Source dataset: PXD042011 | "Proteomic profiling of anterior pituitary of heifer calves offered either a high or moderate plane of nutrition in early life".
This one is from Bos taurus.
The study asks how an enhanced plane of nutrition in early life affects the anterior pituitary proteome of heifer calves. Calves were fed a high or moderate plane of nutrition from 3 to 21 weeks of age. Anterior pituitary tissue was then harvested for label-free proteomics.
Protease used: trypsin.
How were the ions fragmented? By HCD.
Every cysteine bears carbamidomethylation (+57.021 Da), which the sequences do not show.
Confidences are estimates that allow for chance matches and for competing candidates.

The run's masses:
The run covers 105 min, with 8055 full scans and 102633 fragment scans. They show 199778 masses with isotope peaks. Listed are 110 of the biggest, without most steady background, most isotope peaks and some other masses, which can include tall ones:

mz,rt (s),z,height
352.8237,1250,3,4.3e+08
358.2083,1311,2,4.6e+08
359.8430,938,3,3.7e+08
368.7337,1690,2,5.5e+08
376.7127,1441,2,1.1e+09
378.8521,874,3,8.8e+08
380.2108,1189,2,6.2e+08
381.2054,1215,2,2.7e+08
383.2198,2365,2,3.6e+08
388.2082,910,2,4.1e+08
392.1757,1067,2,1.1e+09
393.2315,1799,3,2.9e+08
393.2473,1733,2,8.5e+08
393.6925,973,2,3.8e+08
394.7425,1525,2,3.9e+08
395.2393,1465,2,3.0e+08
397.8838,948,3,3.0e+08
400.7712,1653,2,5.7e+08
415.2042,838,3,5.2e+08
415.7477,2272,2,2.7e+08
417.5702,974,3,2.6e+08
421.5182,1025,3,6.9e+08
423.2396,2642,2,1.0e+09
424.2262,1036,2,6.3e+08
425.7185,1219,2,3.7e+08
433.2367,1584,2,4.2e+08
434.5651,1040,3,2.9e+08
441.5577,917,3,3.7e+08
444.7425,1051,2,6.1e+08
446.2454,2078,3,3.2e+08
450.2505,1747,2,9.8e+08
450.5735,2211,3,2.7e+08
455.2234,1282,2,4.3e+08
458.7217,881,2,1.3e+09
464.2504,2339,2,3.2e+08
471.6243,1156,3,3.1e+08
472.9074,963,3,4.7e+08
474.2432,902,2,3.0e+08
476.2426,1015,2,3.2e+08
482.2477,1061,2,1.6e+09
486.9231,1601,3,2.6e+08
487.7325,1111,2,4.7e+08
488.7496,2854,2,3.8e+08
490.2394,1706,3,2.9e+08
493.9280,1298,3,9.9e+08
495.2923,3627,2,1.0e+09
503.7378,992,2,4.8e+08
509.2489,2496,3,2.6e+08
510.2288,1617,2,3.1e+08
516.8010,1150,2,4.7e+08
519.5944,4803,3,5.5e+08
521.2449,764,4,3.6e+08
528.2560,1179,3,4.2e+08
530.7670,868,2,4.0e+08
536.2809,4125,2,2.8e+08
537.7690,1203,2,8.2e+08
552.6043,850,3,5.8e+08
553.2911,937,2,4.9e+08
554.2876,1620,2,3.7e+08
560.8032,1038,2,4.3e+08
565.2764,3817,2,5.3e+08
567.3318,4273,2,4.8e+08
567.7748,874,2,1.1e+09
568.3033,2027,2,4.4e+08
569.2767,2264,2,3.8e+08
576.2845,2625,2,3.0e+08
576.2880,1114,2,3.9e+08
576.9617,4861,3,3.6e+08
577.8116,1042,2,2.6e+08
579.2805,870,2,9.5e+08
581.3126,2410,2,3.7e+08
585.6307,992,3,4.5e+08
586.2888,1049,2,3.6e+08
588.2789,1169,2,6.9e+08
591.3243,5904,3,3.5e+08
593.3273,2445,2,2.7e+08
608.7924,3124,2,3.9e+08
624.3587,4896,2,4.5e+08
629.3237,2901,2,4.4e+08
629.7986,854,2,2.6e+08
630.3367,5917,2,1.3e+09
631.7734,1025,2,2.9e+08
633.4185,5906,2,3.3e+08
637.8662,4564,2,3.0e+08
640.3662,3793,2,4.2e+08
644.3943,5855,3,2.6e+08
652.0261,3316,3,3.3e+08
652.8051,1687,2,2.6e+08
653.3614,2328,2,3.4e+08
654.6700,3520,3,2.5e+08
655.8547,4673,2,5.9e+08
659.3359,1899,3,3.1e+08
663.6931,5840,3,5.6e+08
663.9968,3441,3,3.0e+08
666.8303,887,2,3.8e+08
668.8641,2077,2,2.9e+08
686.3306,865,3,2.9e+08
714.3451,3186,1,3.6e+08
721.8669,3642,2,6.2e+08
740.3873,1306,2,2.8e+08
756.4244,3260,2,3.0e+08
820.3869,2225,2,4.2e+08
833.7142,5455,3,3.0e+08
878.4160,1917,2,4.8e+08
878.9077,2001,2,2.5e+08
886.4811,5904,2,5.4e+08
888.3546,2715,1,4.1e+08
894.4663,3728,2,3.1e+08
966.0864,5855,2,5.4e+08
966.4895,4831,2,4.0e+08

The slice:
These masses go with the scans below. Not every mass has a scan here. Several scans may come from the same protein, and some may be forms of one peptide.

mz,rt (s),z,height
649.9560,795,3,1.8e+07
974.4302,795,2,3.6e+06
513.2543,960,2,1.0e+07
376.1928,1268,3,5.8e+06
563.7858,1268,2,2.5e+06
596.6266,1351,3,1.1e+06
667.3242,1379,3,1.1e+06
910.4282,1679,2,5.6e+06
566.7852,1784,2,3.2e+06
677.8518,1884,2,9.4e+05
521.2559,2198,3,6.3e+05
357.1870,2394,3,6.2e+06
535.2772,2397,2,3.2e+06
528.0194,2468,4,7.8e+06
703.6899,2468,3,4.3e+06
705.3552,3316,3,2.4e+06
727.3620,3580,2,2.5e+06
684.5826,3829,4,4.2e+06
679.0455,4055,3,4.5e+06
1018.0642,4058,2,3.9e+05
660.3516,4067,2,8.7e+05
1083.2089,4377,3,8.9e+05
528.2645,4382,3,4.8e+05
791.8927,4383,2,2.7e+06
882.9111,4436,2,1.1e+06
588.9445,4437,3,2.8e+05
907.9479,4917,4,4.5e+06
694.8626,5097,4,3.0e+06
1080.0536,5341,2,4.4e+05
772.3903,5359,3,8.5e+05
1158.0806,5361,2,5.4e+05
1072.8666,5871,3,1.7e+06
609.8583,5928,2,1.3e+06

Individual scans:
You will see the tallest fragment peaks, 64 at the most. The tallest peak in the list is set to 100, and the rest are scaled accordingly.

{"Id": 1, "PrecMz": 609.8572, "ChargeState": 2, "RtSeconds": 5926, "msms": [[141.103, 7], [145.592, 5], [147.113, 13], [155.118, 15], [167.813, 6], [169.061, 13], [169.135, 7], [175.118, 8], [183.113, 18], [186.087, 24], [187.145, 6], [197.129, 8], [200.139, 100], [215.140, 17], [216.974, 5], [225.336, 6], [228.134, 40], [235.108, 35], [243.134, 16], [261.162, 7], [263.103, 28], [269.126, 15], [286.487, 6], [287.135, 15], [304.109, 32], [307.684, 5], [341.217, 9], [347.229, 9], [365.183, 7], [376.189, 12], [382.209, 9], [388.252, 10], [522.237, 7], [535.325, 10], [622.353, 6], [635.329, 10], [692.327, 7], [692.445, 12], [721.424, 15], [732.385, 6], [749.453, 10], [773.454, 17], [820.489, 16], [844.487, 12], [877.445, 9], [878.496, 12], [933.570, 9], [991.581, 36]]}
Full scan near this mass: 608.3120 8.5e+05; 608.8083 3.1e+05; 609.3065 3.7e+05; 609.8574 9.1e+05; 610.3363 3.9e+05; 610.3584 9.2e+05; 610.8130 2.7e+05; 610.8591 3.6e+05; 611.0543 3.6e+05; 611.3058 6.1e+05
Peak identities:
y1	147.113
a2	200.139
b2	228.134
b3	341.217
y3	388.252
y4	535.325
y6	749.453
y7	878.496
y8	991.581
Possible sequences:
1. NILETLFQIK 0.99

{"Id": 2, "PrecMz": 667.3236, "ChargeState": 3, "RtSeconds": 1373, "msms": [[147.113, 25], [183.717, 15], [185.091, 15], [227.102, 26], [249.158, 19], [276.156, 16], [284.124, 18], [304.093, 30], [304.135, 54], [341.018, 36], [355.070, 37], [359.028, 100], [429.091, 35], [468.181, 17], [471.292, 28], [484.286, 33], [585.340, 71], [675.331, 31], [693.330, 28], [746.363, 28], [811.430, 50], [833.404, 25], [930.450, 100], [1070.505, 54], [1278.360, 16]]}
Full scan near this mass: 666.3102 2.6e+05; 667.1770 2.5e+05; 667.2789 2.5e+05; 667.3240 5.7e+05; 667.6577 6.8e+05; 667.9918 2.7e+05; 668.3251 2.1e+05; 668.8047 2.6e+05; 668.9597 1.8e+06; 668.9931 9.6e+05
Peak identities:
y1	147.113
internal-PS	185.091
internal-PE	227.102
y2	276.156
internal-PEG	284.124
b4	484.286
b5	585.340
y6	675.331
y7	746.363
b7	811.430
y8	833.404
y9	930.450
b10	1070.505
Possible sequences:
1. RLVDTPEGSDPSAGQDVEK 0.99

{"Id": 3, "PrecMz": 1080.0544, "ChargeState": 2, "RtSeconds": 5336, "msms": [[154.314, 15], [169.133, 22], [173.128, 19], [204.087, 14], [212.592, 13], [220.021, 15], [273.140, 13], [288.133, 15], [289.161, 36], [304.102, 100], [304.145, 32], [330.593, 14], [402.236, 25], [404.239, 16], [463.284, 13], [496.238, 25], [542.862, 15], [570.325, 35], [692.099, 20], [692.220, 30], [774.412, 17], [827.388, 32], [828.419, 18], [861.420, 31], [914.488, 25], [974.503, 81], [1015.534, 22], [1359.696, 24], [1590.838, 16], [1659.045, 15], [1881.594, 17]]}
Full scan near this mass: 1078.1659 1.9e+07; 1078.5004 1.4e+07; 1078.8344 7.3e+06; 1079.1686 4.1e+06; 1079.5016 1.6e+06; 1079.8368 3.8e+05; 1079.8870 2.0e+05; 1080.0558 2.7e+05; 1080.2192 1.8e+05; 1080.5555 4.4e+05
Peak identities:
b2	288.133
y8	914.488
y9	1015.534
y12-17	1359.696
y14	1590.838
Possible sequences:
1. WTPSPVDFTITPDTLQNVK 0.60

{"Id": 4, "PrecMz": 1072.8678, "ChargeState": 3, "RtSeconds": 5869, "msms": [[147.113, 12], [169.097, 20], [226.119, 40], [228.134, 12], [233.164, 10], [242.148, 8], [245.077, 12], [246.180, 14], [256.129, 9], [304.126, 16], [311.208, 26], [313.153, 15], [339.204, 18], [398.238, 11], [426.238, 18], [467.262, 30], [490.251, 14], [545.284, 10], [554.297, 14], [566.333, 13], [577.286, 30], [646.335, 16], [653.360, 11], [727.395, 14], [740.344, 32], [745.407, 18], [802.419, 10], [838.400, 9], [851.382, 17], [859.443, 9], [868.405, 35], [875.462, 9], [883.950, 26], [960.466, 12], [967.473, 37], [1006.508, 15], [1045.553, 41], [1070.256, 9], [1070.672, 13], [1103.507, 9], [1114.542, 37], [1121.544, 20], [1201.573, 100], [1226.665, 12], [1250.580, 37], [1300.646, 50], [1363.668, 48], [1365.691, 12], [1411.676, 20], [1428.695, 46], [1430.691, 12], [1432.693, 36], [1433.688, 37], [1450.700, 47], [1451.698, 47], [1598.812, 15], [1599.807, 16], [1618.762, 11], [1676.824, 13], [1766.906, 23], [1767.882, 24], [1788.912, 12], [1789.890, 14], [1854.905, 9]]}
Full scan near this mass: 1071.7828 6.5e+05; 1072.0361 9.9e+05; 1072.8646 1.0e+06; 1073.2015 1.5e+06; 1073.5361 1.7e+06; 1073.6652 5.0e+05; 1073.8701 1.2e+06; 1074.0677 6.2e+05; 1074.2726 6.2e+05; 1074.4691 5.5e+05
Peak identities:
y1	147.113
internal-PA	169.097
internal-PAG	226.119
internal-QV	228.134
a2	233.164
internal-IQ	242.148
internal-DE	245.077
y2	246.180
internal-SPA	256.129
internal-SPAG	313.153
internal-PAGI	339.204
internal-GIQV	398.238
internal-PAGIQ	467.262
y4	490.251
b4	545.284
internal-PAGIQV	566.333
y5	577.286
b5	646.335
b6-18	727.395
y6	740.344
b6	745.407
b7	802.419
b16^2	838.400
y7-17	851.382
b8	859.443
y7	868.405
y16^2	883.950
y8	967.473
b9	1006.508
y9	1114.542
b10	1121.544
y10	1201.573
b11	1250.580
y11	1300.646
b12	1363.668
y12-17	1411.676
y12	1428.695
b13-18	1432.693
b13-18+i	1433.688
b13	1450.700
b13+i	1451.698
y14	1598.812
y14+i	1599.807
b15	1618.762
y16	1766.906
b17	1788.912
Possible sequences:
1. FIFHTVGGFDEISPAGIQVSFVQYSDEVK 0.99

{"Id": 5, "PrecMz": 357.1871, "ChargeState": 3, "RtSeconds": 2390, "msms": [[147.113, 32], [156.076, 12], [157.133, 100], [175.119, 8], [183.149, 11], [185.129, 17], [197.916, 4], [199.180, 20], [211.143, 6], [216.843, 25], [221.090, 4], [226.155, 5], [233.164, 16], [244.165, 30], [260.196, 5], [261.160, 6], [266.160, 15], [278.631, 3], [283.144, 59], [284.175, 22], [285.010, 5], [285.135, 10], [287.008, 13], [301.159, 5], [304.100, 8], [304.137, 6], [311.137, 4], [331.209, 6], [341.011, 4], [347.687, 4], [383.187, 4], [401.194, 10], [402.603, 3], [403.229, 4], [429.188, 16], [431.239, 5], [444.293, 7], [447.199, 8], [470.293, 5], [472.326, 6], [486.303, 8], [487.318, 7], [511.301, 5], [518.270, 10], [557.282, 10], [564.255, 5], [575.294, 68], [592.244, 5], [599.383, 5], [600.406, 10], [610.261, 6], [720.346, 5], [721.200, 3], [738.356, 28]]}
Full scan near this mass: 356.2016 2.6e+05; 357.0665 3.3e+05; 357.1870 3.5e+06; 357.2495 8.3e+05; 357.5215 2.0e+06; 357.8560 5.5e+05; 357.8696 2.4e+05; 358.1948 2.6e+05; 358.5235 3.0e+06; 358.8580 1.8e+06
Peak identities:
y1	147.113
a2	157.133
b2	185.129
internal-YG	221.090
internal-LF-28	233.164
internal-LF	261.160
y2-18	266.160
internal-FY-28	283.144
y2	284.175
internal-FH	285.135
internal-FY	311.137
internal-GSFH	429.188
y3	431.239
y4	518.270
y5-18	557.282
y5	575.294
y6-18	720.346
y6	738.356
Possible sequences:
1. ALFYGSFHK 0.99

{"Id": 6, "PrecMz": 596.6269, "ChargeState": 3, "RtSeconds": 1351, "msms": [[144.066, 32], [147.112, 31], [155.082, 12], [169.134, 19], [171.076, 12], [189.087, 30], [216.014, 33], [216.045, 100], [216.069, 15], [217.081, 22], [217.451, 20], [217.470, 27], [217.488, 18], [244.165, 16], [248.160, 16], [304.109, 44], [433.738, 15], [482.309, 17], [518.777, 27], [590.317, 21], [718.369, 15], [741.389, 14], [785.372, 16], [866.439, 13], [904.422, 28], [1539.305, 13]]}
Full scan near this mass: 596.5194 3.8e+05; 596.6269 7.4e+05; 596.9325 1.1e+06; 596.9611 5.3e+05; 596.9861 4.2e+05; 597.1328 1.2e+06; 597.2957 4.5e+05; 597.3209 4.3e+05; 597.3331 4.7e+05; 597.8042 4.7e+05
Peak identities:
y1	147.112
a2	189.087
b2	217.081
y2	248.160
a3	304.109
y5	590.317
y6	718.369
b7	785.372
y8	904.422
Possible sequences:
1. DTDEKPVVDAQNEVTK 0.90

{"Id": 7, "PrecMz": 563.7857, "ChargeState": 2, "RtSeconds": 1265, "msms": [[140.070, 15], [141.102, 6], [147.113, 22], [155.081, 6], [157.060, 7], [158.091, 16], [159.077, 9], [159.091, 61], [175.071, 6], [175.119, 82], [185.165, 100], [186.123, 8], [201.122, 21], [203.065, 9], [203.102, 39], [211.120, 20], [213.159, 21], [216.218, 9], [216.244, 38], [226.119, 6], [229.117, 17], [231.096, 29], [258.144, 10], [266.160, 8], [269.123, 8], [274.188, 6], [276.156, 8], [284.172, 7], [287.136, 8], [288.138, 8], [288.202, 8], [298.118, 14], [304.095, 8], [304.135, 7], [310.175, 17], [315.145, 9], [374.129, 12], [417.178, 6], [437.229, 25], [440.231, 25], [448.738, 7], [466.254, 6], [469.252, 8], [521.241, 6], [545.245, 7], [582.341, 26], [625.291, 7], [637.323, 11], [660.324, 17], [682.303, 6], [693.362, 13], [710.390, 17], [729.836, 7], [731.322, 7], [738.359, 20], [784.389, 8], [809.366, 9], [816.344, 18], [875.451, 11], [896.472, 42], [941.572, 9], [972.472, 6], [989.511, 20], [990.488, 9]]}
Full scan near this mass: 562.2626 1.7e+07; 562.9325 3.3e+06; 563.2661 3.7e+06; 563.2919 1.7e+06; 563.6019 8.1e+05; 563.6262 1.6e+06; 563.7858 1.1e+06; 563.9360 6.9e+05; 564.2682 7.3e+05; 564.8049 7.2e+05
Peak identities:
y1	147.113
immonium W	159.091
a2	203.102
b2	231.096
y2-18	266.160
y2	284.172
b3	417.178
y7-17^2	440.231
y7^2	448.738
y4	469.252
b4	545.245
y5	582.341
y6-17	693.362
y6	710.390
y7	896.472
Possible sequences:
1. TEWQLNAHK 0.99

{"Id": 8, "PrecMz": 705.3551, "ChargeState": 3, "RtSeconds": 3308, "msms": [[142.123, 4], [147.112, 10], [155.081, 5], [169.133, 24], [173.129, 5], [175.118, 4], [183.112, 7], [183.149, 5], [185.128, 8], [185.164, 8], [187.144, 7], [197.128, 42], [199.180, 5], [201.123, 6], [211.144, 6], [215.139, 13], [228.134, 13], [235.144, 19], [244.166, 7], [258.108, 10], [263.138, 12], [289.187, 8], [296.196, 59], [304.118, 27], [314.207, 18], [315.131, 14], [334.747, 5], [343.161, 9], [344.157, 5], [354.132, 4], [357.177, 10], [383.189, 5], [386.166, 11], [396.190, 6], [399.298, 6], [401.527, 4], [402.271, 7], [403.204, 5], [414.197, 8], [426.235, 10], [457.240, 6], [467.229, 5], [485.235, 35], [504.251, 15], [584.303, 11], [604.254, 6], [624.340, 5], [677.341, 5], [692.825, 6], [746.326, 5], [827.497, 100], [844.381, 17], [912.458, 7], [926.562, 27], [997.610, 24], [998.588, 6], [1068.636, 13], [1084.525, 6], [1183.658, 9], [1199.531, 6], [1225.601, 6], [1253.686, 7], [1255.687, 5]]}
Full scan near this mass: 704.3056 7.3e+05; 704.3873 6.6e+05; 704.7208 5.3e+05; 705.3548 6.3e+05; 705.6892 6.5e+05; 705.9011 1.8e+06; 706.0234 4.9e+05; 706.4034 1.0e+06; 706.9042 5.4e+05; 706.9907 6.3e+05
Peak identities:
y1	175.118
a2	187.144
b2-18	197.128
b2	215.139
b3-18	296.196
b3	314.207
y4	403.204
y5	504.251
y14^2	746.326
y16^2	844.381
y9	912.458
y12	1199.531
Possible sequences:
1. ITVIPVYEDGDGTHLTGNGR 0.99
Probably co-isolated: GAVDAAVPTNIIAAK, 2+, precursor 705.90. Ions: y1 147.112, b3 228.134, y3 289.187, b4 343.161, y4 402.271, b5 414.197, b6 485.235, b7 584.303, y8 827.497, y9 926.562, y11 1068.636, y12 1183.658

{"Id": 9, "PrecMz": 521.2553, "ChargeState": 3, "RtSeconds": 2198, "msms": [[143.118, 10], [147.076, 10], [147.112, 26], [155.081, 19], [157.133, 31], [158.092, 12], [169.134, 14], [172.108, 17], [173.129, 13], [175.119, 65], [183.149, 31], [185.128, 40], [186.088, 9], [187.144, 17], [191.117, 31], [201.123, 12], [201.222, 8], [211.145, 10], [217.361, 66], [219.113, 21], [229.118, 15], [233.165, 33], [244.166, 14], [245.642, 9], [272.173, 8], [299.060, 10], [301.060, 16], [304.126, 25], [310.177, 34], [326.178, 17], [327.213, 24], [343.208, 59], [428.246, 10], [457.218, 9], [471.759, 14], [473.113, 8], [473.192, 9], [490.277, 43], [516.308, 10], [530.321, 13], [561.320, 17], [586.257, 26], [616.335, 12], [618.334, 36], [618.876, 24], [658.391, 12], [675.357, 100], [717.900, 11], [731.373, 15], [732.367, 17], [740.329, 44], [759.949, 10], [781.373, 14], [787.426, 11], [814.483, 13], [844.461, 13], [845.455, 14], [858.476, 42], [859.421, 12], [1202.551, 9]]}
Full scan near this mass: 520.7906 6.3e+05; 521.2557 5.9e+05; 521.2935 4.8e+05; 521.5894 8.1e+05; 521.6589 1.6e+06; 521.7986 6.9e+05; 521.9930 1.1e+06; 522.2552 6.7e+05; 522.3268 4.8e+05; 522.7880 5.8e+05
Peak identities:
a3	158.092
y3^2	172.108
y1	175.119
b3	186.088
y4^2	245.642
y3	343.208
b5	457.218
y4	490.277
y5	561.320
b6	586.257
y6	618.334
y7	675.357
b8	740.329
p^2	781.373
y12-18	1202.551
Possible sequences:
1. GGARDEPGFGGAFPAR 0.99

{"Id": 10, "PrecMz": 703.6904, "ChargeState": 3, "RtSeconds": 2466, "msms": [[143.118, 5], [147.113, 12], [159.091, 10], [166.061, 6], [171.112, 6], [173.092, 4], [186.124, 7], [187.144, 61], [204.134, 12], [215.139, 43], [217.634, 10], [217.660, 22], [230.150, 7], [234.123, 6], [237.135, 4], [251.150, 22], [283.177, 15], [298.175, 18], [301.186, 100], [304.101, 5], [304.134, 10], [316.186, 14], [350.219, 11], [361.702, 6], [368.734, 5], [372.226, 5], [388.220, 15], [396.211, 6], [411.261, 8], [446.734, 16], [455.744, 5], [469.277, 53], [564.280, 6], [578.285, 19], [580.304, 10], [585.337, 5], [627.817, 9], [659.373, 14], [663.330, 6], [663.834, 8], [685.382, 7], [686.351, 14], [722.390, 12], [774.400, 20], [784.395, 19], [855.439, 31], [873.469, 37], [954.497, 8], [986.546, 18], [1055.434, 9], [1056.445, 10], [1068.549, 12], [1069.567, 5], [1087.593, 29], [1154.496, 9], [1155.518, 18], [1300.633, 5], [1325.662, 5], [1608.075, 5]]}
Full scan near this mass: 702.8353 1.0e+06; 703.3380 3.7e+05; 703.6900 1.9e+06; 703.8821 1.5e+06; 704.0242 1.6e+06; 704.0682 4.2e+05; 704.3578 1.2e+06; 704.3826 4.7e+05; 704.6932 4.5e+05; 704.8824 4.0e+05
Peak identities:
internal-VA-28	143.118
y1	147.113
immonium W	159.091
internal-VA	171.112
y2-18	186.124
y2	204.134
y3-18	283.177
y3	301.186
b6^2	361.702
y4	372.226
b7-18^2	396.211
b8-18^2	446.734
b8^2	455.744
y5	469.277
b10^2	578.285
y6-18	580.304
b5	585.337
b11^2	627.817
b12^2	663.330
b12^2+i	663.834
b6	722.390
y7	784.395
y8	855.439
y9	954.497
y10	1068.549
y12	1300.633
b12	1325.662
Possible sequences:
1. LRDVTHSTMNVAWEPAPGK 0.99

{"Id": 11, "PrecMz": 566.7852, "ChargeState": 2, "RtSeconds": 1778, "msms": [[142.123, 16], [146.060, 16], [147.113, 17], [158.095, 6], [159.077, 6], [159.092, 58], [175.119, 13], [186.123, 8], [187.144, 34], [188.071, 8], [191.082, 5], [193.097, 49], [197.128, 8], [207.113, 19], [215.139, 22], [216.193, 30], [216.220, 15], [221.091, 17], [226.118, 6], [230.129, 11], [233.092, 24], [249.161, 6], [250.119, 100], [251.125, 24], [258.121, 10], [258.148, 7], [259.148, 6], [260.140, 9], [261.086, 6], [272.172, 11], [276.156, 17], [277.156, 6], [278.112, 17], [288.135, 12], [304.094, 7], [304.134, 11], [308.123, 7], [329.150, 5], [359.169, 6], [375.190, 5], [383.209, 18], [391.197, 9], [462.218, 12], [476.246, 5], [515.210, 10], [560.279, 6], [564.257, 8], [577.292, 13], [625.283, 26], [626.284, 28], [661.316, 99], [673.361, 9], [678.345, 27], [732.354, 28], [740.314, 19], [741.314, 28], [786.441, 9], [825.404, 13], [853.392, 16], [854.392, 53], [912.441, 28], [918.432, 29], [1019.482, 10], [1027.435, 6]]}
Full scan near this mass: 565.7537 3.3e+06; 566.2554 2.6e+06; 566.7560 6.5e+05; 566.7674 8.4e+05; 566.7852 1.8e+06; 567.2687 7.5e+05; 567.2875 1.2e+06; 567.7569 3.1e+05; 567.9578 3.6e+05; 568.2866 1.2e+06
Peak identities:
y1	147.113
immonium W	159.092
a2	187.144
b2-18	197.128
b2	215.139
internal-TWA	359.169
b3-18	383.209
internal-PSGSAD	515.210
y6	564.257
y7	661.316
y8	732.354
y9	918.432
y10	1019.482
Possible sequences:
1. ITWAPSGSADK 0.99
Probably co-isolated: NYLDYGEEK, 2+, precursor 565.75. Ions: y2 276.156, b2 278.112, b3 391.197, y4 462.218, y5 625.283, y6 740.314, y7 853.392

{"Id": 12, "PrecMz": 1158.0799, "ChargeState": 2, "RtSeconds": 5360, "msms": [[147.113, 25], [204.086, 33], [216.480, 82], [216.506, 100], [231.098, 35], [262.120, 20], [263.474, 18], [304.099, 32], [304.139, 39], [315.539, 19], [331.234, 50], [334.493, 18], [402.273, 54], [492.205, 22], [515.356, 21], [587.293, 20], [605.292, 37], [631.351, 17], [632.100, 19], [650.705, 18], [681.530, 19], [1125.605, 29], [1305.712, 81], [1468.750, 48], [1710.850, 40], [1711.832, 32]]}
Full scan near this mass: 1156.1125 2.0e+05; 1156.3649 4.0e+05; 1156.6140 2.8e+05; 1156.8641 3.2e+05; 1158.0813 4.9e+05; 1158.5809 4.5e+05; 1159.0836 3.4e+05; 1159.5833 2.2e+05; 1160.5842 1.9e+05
Peak identities:
y1	147.113
b2	231.098
internal-FN	262.120
y3	331.234
y4	402.273
b4	492.205
y5	515.356
b5-18	587.293
b5	605.292
y10-17	1125.605
y11	1305.712
y12	1468.750
y14	1710.850
Possible sequences:
1. TEFNLNQYYQQEELLAAIK 0.99

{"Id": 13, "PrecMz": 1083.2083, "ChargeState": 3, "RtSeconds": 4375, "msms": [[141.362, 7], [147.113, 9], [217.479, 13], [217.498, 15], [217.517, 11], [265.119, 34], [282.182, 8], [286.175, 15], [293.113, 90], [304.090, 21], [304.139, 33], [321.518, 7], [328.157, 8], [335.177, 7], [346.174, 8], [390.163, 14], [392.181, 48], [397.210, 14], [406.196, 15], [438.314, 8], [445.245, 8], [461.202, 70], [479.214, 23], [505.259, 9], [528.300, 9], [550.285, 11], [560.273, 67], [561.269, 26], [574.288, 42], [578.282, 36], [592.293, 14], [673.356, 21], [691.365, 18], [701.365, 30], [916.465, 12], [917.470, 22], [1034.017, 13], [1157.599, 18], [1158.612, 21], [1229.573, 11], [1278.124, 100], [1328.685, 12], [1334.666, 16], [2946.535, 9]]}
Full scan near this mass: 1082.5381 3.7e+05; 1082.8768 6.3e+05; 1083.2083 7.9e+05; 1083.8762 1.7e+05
Peak identities:
a2	265.119
internal-VSV	286.175
b2	293.113
internal-PEY	390.163
b3	392.181
b4-18	461.202
b4	479.214
a5	550.285
b5-18	560.273
b5	578.282
b6-18	673.356
b6	691.365
y21^2	1034.017
y25^2	1278.124
y26^2	1334.666
Possible sequences:
1. YEVSVIPEYVSGPGSPLTGNAATEEVRGNPR isolated at M+2 0.60

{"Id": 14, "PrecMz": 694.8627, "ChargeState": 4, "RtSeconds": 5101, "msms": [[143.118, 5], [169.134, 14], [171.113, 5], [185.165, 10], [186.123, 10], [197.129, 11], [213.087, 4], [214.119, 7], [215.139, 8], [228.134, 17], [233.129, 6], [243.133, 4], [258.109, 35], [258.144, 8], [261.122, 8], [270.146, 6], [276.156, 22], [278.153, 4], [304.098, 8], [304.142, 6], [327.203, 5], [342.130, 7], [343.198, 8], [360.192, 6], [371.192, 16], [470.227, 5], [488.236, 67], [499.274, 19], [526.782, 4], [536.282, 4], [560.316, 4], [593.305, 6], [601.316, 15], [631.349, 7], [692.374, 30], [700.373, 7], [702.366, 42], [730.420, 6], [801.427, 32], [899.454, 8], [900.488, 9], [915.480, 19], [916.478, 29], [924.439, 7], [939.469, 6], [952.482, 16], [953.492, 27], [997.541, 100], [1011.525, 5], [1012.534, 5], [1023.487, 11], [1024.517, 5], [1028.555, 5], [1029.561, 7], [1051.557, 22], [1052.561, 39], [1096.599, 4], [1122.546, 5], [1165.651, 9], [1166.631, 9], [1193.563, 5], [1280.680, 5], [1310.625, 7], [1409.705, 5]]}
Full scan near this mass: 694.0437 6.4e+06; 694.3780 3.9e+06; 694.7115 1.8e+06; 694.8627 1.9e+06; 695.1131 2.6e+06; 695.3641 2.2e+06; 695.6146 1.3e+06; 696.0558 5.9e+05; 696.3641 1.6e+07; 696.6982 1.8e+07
Peak identities:
b3	258.109
internal-AVS	258.144
a4	343.198
b4	371.192
y9^2	499.274
y6	700.373
y7	801.427
y8	900.488
y9	997.541
y10	1096.599
Possible sequences:
1. GAEIVADTFRDFAVSTVPVTSTSHLR 0.90
Probably co-isolated: GIDIHGVPYVINVTLPDEK, 3+, precursor 693.71. Ions: b2 171.113, y2 276.156, y4 488.236, b5 536.282, b6 593.305, y5 601.316, b7 692.374, y6 702.366, y8 915.480, b9 952.482, y9 1028.555, b10 1051.557

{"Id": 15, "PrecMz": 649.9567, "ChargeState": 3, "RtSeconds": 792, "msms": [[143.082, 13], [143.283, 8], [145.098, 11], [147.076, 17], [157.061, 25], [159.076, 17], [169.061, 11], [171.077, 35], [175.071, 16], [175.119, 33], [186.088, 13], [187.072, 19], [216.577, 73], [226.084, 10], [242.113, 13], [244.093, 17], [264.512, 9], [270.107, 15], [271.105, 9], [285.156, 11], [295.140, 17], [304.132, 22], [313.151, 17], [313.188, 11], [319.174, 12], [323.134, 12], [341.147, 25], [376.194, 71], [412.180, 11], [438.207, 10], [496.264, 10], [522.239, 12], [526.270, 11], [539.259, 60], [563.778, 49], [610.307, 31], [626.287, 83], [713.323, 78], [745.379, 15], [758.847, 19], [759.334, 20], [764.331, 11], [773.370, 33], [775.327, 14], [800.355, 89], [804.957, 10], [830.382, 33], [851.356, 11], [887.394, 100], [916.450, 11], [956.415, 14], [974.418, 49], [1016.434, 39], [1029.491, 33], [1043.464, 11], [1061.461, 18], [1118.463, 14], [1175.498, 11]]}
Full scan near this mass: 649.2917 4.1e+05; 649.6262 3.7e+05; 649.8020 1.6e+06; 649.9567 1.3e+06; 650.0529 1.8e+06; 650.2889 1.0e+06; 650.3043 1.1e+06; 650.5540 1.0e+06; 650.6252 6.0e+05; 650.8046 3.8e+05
Peak identities:
internal-SS-28	147.076
internal-SS-18	157.061
internal-SS	175.071
y1	175.119
internal-QG	186.088
y3	319.174
y4	376.194
b4	496.264
y5-17	522.239
y5	539.259
b6	610.307
y6	626.287
y7	713.323
a7	745.379
b7	773.370
y8	800.355
b8	830.382
y10	974.418
b11-18	1043.464
y12	1118.463
y13	1175.498
Possible sequences:
1. PRNQGGYGGSSSSSSYGSGR 0.99

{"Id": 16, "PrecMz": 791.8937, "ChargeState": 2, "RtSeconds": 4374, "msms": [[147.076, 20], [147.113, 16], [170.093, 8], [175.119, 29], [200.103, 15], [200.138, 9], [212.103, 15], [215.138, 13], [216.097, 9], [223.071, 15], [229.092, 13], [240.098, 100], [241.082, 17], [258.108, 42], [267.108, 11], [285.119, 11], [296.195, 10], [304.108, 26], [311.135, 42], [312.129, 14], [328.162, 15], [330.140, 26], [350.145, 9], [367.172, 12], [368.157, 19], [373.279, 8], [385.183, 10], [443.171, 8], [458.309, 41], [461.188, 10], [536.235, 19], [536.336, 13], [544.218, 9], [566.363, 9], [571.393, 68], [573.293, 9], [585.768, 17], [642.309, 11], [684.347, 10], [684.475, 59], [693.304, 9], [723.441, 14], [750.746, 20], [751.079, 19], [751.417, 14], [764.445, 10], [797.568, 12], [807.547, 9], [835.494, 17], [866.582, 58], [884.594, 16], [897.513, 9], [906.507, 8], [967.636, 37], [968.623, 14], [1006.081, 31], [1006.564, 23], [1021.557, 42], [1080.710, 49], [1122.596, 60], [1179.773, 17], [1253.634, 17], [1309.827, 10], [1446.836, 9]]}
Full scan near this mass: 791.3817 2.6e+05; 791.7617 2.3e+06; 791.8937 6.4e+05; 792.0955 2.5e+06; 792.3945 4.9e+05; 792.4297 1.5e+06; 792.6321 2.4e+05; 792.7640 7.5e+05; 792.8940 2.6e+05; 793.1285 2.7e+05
Peak identities:
y1	147.113
b3	229.092
b4-18	312.129
b4	330.140
y3	373.279
b5-18	443.171
b5	461.188
y4	536.336
b6-18	544.218
y6	764.445
y7	835.494
y9	1021.557
y10	1122.596
y11	1253.634
Possible sequences:
1. GGNTMTGEAIDYLIK 0.99

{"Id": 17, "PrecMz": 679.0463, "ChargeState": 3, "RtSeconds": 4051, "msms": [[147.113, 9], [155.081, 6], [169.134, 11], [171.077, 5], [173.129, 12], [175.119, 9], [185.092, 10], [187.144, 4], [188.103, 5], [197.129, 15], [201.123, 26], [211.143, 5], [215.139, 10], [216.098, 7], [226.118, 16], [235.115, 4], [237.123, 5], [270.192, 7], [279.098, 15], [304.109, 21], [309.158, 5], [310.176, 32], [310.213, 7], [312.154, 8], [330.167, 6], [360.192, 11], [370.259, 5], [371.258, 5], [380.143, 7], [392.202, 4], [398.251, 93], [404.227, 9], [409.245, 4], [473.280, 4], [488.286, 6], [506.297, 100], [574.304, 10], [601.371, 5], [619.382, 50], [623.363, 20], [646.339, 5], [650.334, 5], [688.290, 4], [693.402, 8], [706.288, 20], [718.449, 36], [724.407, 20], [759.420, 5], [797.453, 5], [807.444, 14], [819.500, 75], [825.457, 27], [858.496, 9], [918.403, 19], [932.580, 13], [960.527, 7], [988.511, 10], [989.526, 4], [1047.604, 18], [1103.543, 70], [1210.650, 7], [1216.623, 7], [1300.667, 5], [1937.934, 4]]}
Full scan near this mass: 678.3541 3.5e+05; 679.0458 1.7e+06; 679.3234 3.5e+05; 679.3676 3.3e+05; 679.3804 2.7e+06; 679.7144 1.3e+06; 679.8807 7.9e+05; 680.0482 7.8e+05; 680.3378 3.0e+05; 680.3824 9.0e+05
Peak identities:
y1	147.113
internal-PV-28	169.134
internal-TV-28	173.129
internal-IT-28	187.144
internal-PV	197.129
internal-TV	201.123
internal-LP	211.143
internal-IT	215.139
internal-QP	226.118
b2	270.192
internal-YD	279.098
y2	310.176
internal-VLP	310.213
internal-DIT-18	312.154
internal-DIT	330.167
internal-PVY	360.192
a3	370.259
internal-TYD	380.143
b3	398.251
b7-18^2	404.227
y3	409.245
y4-18	488.286
y4	506.297
y5	619.382
b5	623.363
b11-18^2	650.334
y6	718.449
b6	724.407
b7-18	807.444
y7	819.500
b7	825.457
y8	932.580
y9	1047.604
b9	1103.543
b10	1216.623
Possible sequences:
1. RLQPQTTYDITVLPVYK 0.99

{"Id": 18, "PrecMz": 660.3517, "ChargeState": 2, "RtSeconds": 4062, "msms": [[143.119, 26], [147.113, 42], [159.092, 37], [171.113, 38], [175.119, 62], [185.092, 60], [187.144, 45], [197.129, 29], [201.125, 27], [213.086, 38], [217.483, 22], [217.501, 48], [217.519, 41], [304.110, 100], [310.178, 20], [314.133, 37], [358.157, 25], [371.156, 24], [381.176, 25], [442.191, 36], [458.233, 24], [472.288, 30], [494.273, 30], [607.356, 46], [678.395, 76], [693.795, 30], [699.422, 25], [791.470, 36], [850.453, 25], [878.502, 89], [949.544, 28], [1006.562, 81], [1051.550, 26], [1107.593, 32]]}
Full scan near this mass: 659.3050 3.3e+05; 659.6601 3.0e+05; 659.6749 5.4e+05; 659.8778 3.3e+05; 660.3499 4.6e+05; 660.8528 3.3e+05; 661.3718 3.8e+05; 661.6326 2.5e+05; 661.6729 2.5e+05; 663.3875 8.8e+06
Peak identities:
y1	175.119
a2	185.092
internal-SI	201.125
b2	213.086
b3	314.133
b4	371.156
b5	442.191
y4	494.273
y5	607.356
y6	678.395
y7	791.470
y8	878.502
y9	949.544
y10	1006.562
Possible sequences:
1. DPTGASIALFTAR 0.99

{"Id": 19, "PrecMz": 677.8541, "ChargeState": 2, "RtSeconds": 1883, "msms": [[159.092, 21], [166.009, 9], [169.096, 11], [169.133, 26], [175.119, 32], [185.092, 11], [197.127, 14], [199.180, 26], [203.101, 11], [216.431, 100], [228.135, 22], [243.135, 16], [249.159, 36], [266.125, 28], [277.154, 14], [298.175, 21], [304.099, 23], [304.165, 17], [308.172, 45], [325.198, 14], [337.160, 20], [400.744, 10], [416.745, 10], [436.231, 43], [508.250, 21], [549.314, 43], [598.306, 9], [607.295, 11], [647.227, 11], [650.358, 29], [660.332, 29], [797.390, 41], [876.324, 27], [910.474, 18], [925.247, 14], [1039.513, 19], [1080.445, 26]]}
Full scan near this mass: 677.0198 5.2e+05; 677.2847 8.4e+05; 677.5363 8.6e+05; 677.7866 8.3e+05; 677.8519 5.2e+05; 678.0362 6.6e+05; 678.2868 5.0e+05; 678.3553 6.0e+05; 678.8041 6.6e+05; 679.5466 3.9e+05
Peak identities:
y1	175.119
b2-18	185.092
b2	203.101
b3-18	298.175
y2	304.165
y5	660.332
y6	797.390
y7	910.474
y8	1039.513
Possible sequences:
1. TTLEIHNIEER 0.99

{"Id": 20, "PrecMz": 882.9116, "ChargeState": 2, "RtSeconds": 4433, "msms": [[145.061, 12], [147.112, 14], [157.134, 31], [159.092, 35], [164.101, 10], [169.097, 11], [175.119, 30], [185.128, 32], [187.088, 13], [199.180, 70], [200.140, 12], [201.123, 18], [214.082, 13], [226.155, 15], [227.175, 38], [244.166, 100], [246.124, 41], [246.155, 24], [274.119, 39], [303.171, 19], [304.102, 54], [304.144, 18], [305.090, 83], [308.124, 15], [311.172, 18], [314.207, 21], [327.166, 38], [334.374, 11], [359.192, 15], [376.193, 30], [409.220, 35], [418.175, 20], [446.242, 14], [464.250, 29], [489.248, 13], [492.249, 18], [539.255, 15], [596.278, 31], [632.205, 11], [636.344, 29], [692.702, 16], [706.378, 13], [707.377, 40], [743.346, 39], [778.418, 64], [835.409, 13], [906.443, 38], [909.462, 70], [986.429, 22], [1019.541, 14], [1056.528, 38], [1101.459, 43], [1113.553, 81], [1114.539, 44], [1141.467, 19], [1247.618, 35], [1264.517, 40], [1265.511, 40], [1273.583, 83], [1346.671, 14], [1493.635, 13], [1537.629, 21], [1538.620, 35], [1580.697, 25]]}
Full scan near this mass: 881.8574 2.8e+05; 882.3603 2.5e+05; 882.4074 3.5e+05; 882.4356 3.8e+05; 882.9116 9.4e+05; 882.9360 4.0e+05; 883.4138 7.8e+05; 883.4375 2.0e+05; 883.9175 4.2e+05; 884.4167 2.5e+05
Peak identities:
a2	157.134
y1	175.119
b2	185.128
a3	244.166
y2	246.155
internal-SGY	308.124
b4-18	311.172
y3	409.220
a5	464.250
b5	492.249
y5	636.344
y6	707.377
y7	778.418
y8	909.462
y9	1056.528
y10	1113.553
y11	1273.583
y14	1580.697
Possible sequences:
1. ALSGYCGFMAANLYAR 0.99
Probably co-isolated: LISWYDNEFGYSNR, 2+, precursor 882.41. Ions: b2 227.175, b3 314.207, y3 376.193, y4 539.255, y5 596.278, y6 743.346, y8 986.429, y9 1101.459, y10 1264.517, y12 1537.629

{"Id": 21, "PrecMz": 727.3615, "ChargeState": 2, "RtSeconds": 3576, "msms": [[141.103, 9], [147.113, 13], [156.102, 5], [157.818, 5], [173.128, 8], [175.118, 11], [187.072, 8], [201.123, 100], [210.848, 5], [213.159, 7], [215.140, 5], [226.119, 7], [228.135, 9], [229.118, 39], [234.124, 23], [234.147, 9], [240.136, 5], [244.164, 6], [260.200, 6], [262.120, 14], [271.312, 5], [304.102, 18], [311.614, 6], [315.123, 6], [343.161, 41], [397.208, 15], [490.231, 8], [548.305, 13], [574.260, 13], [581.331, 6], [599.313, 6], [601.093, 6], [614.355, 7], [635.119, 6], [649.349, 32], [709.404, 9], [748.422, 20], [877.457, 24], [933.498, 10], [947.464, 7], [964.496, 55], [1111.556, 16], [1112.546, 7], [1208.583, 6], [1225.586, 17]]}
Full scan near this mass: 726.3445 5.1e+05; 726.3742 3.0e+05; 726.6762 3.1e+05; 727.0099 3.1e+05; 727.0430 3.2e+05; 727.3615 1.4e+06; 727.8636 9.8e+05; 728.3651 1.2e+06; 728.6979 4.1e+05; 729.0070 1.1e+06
Peak identities:
y1	147.113
a2	201.123
internal-IN	228.135
b2	229.118
internal-NF-28	234.124
y2	260.200
internal-NF	262.120
b3	343.161
b4	490.231
y5	548.305
y6	649.349
y7	748.422
y8	877.457
y9-17	947.464
y9	964.496
y10	1111.556
y11-17	1208.583
y11	1225.586
Possible sequences:
1. DINFSEVTSNSLK 0.99

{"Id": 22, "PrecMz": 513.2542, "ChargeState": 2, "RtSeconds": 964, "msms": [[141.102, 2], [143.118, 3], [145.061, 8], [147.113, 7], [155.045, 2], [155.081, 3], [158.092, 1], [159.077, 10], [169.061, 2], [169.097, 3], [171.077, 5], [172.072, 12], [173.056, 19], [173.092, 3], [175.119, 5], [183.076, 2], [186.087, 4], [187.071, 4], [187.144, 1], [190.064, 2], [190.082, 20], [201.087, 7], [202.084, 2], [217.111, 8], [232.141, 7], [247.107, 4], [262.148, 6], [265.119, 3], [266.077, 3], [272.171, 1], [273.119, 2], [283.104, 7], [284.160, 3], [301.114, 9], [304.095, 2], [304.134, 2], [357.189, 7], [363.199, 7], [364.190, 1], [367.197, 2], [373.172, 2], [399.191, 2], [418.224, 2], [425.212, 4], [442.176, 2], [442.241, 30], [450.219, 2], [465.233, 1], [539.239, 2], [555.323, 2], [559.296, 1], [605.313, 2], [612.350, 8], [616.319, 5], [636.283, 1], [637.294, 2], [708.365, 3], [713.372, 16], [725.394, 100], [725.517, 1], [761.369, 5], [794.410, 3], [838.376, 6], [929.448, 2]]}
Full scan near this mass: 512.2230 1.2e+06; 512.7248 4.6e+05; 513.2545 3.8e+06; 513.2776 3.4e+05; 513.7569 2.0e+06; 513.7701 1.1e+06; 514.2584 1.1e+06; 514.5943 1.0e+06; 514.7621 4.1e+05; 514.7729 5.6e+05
Peak identities:
a2	145.061
b2-18	155.045
internal-PG	155.081
y1-17	158.092
internal-DA-28	159.077
b2	173.056
y1	175.119
internal-DA	187.071
y2	232.141
a4	273.119
b4-18	283.104
b4	301.114
y7^2	363.199
y9-18^2	418.224
y7-17	708.365
y7	725.394
Possible sequences:
1. GDAGEPGLPGR 0.80
2. GDAGPEGLPGR 0.10
The order of two neighbouring residues is in doubt.

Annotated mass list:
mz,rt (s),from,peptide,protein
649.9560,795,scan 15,PRNQGGYGGSSSSSSYGSGR,HNRNPA1
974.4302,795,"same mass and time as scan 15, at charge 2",PRNQGGYGGSSSSSSYGSGR,HNRNPA1
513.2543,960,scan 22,GDAGEPGLPGR (uncertain),"COL12A1, if the peptide is right"
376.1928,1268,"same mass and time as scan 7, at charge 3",TEWQLNAHK,COL12A1
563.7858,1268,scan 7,TEWQLNAHK,COL12A1
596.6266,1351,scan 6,DTDEKPVVDAQNEVTK,LRRFIP1
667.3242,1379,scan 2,RLVDTPEGSDPSAGQDVEK,LRRFIP1
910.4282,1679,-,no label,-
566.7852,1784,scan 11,ITWAPSGSADK,COL12A1
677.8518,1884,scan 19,TTLEIHNIEER,PTPN9
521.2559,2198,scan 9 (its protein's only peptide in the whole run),GGARDEPGFGGAFPAR,SLC25A46 (rests on one peptide)
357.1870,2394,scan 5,ALFYGSFHK,COL12A1
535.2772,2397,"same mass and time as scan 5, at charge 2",ALFYGSFHK,COL12A1
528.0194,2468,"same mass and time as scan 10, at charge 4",LRDVTHSTMNVAWEPAPGK,COL12A1
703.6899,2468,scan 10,LRDVTHSTMNVAWEPAPGK,COL12A1
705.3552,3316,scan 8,ITVIPVYEDGDGTHLTGNGR,COL12A1
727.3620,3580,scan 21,DINFSEVTSNSLK,COL12A1
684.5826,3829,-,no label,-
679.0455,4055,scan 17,RLQPQTTYDITVLPVYK,COL12A1
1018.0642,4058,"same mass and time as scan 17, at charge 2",RLQPQTTYDITVLPVYK,COL12A1
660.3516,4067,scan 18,DPTGASIALFTAR,PTPN9
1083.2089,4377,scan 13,YEVSVIPEYVSGPGSPLTGNAATEEVRGNPR isolated at M+2 (uncertain),"COL12A1, if the peptide is right"
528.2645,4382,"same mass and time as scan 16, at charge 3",GGNTMTGEAIDYLIK,COL12A1
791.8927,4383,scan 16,GGNTMTGEAIDYLIK,COL12A1
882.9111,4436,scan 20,ALSGYCGFMAANLYAR,COPB1
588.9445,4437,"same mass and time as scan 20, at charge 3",ALSGYCGFMAANLYAR,COPB1
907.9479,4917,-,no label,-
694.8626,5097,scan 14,GAEIVADTFRDFAVSTVPVTSTSHLR,DDAH2
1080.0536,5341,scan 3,WTPSPVDFTITPDTLQNVK (uncertain),"VPS26C, if the peptide is right"
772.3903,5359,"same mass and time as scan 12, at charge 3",TEFNLNQYYQQEELLAAIK,COL12A1
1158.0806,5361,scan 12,TEFNLNQYYQQEELLAAIK,COL12A1
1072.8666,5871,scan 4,FIFHTVGGFDEISPAGIQVSFVQYSDEVK,COL12A1
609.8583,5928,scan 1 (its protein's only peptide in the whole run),NILETLFQIK,MRPS35 (rests on one peptide)

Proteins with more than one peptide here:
- Scans 2 and 6: 2 peptides of LRR binding FLII interacting protein 1 (LRRFIP1, A0A3Q1LNF7). These scans cover residues 690-708 and 847-862 of its 1034 residues.
- Scans 4, 5, 7, 8, 10, 11, 12, 16, 17 and 21: 10 peptides of Collagen alpha-1(XII) chain (COL12A1, F1N401). These scans cover residues 190-208, 214-228, 637-649, 1054-1070, 1249-1257, 1574-1592, 1687-1697, 2095-2114, 2347-2375 and 2644-2652 of its 3065 residues. Scans 13 and 22 may belong here too.
- Scans 18 and 19: 2 peptides of protein-tyrosine-phosphatase (PTPN9, F1N6W1). These scans cover residues 135-147 and 477-487 of its 625 residues.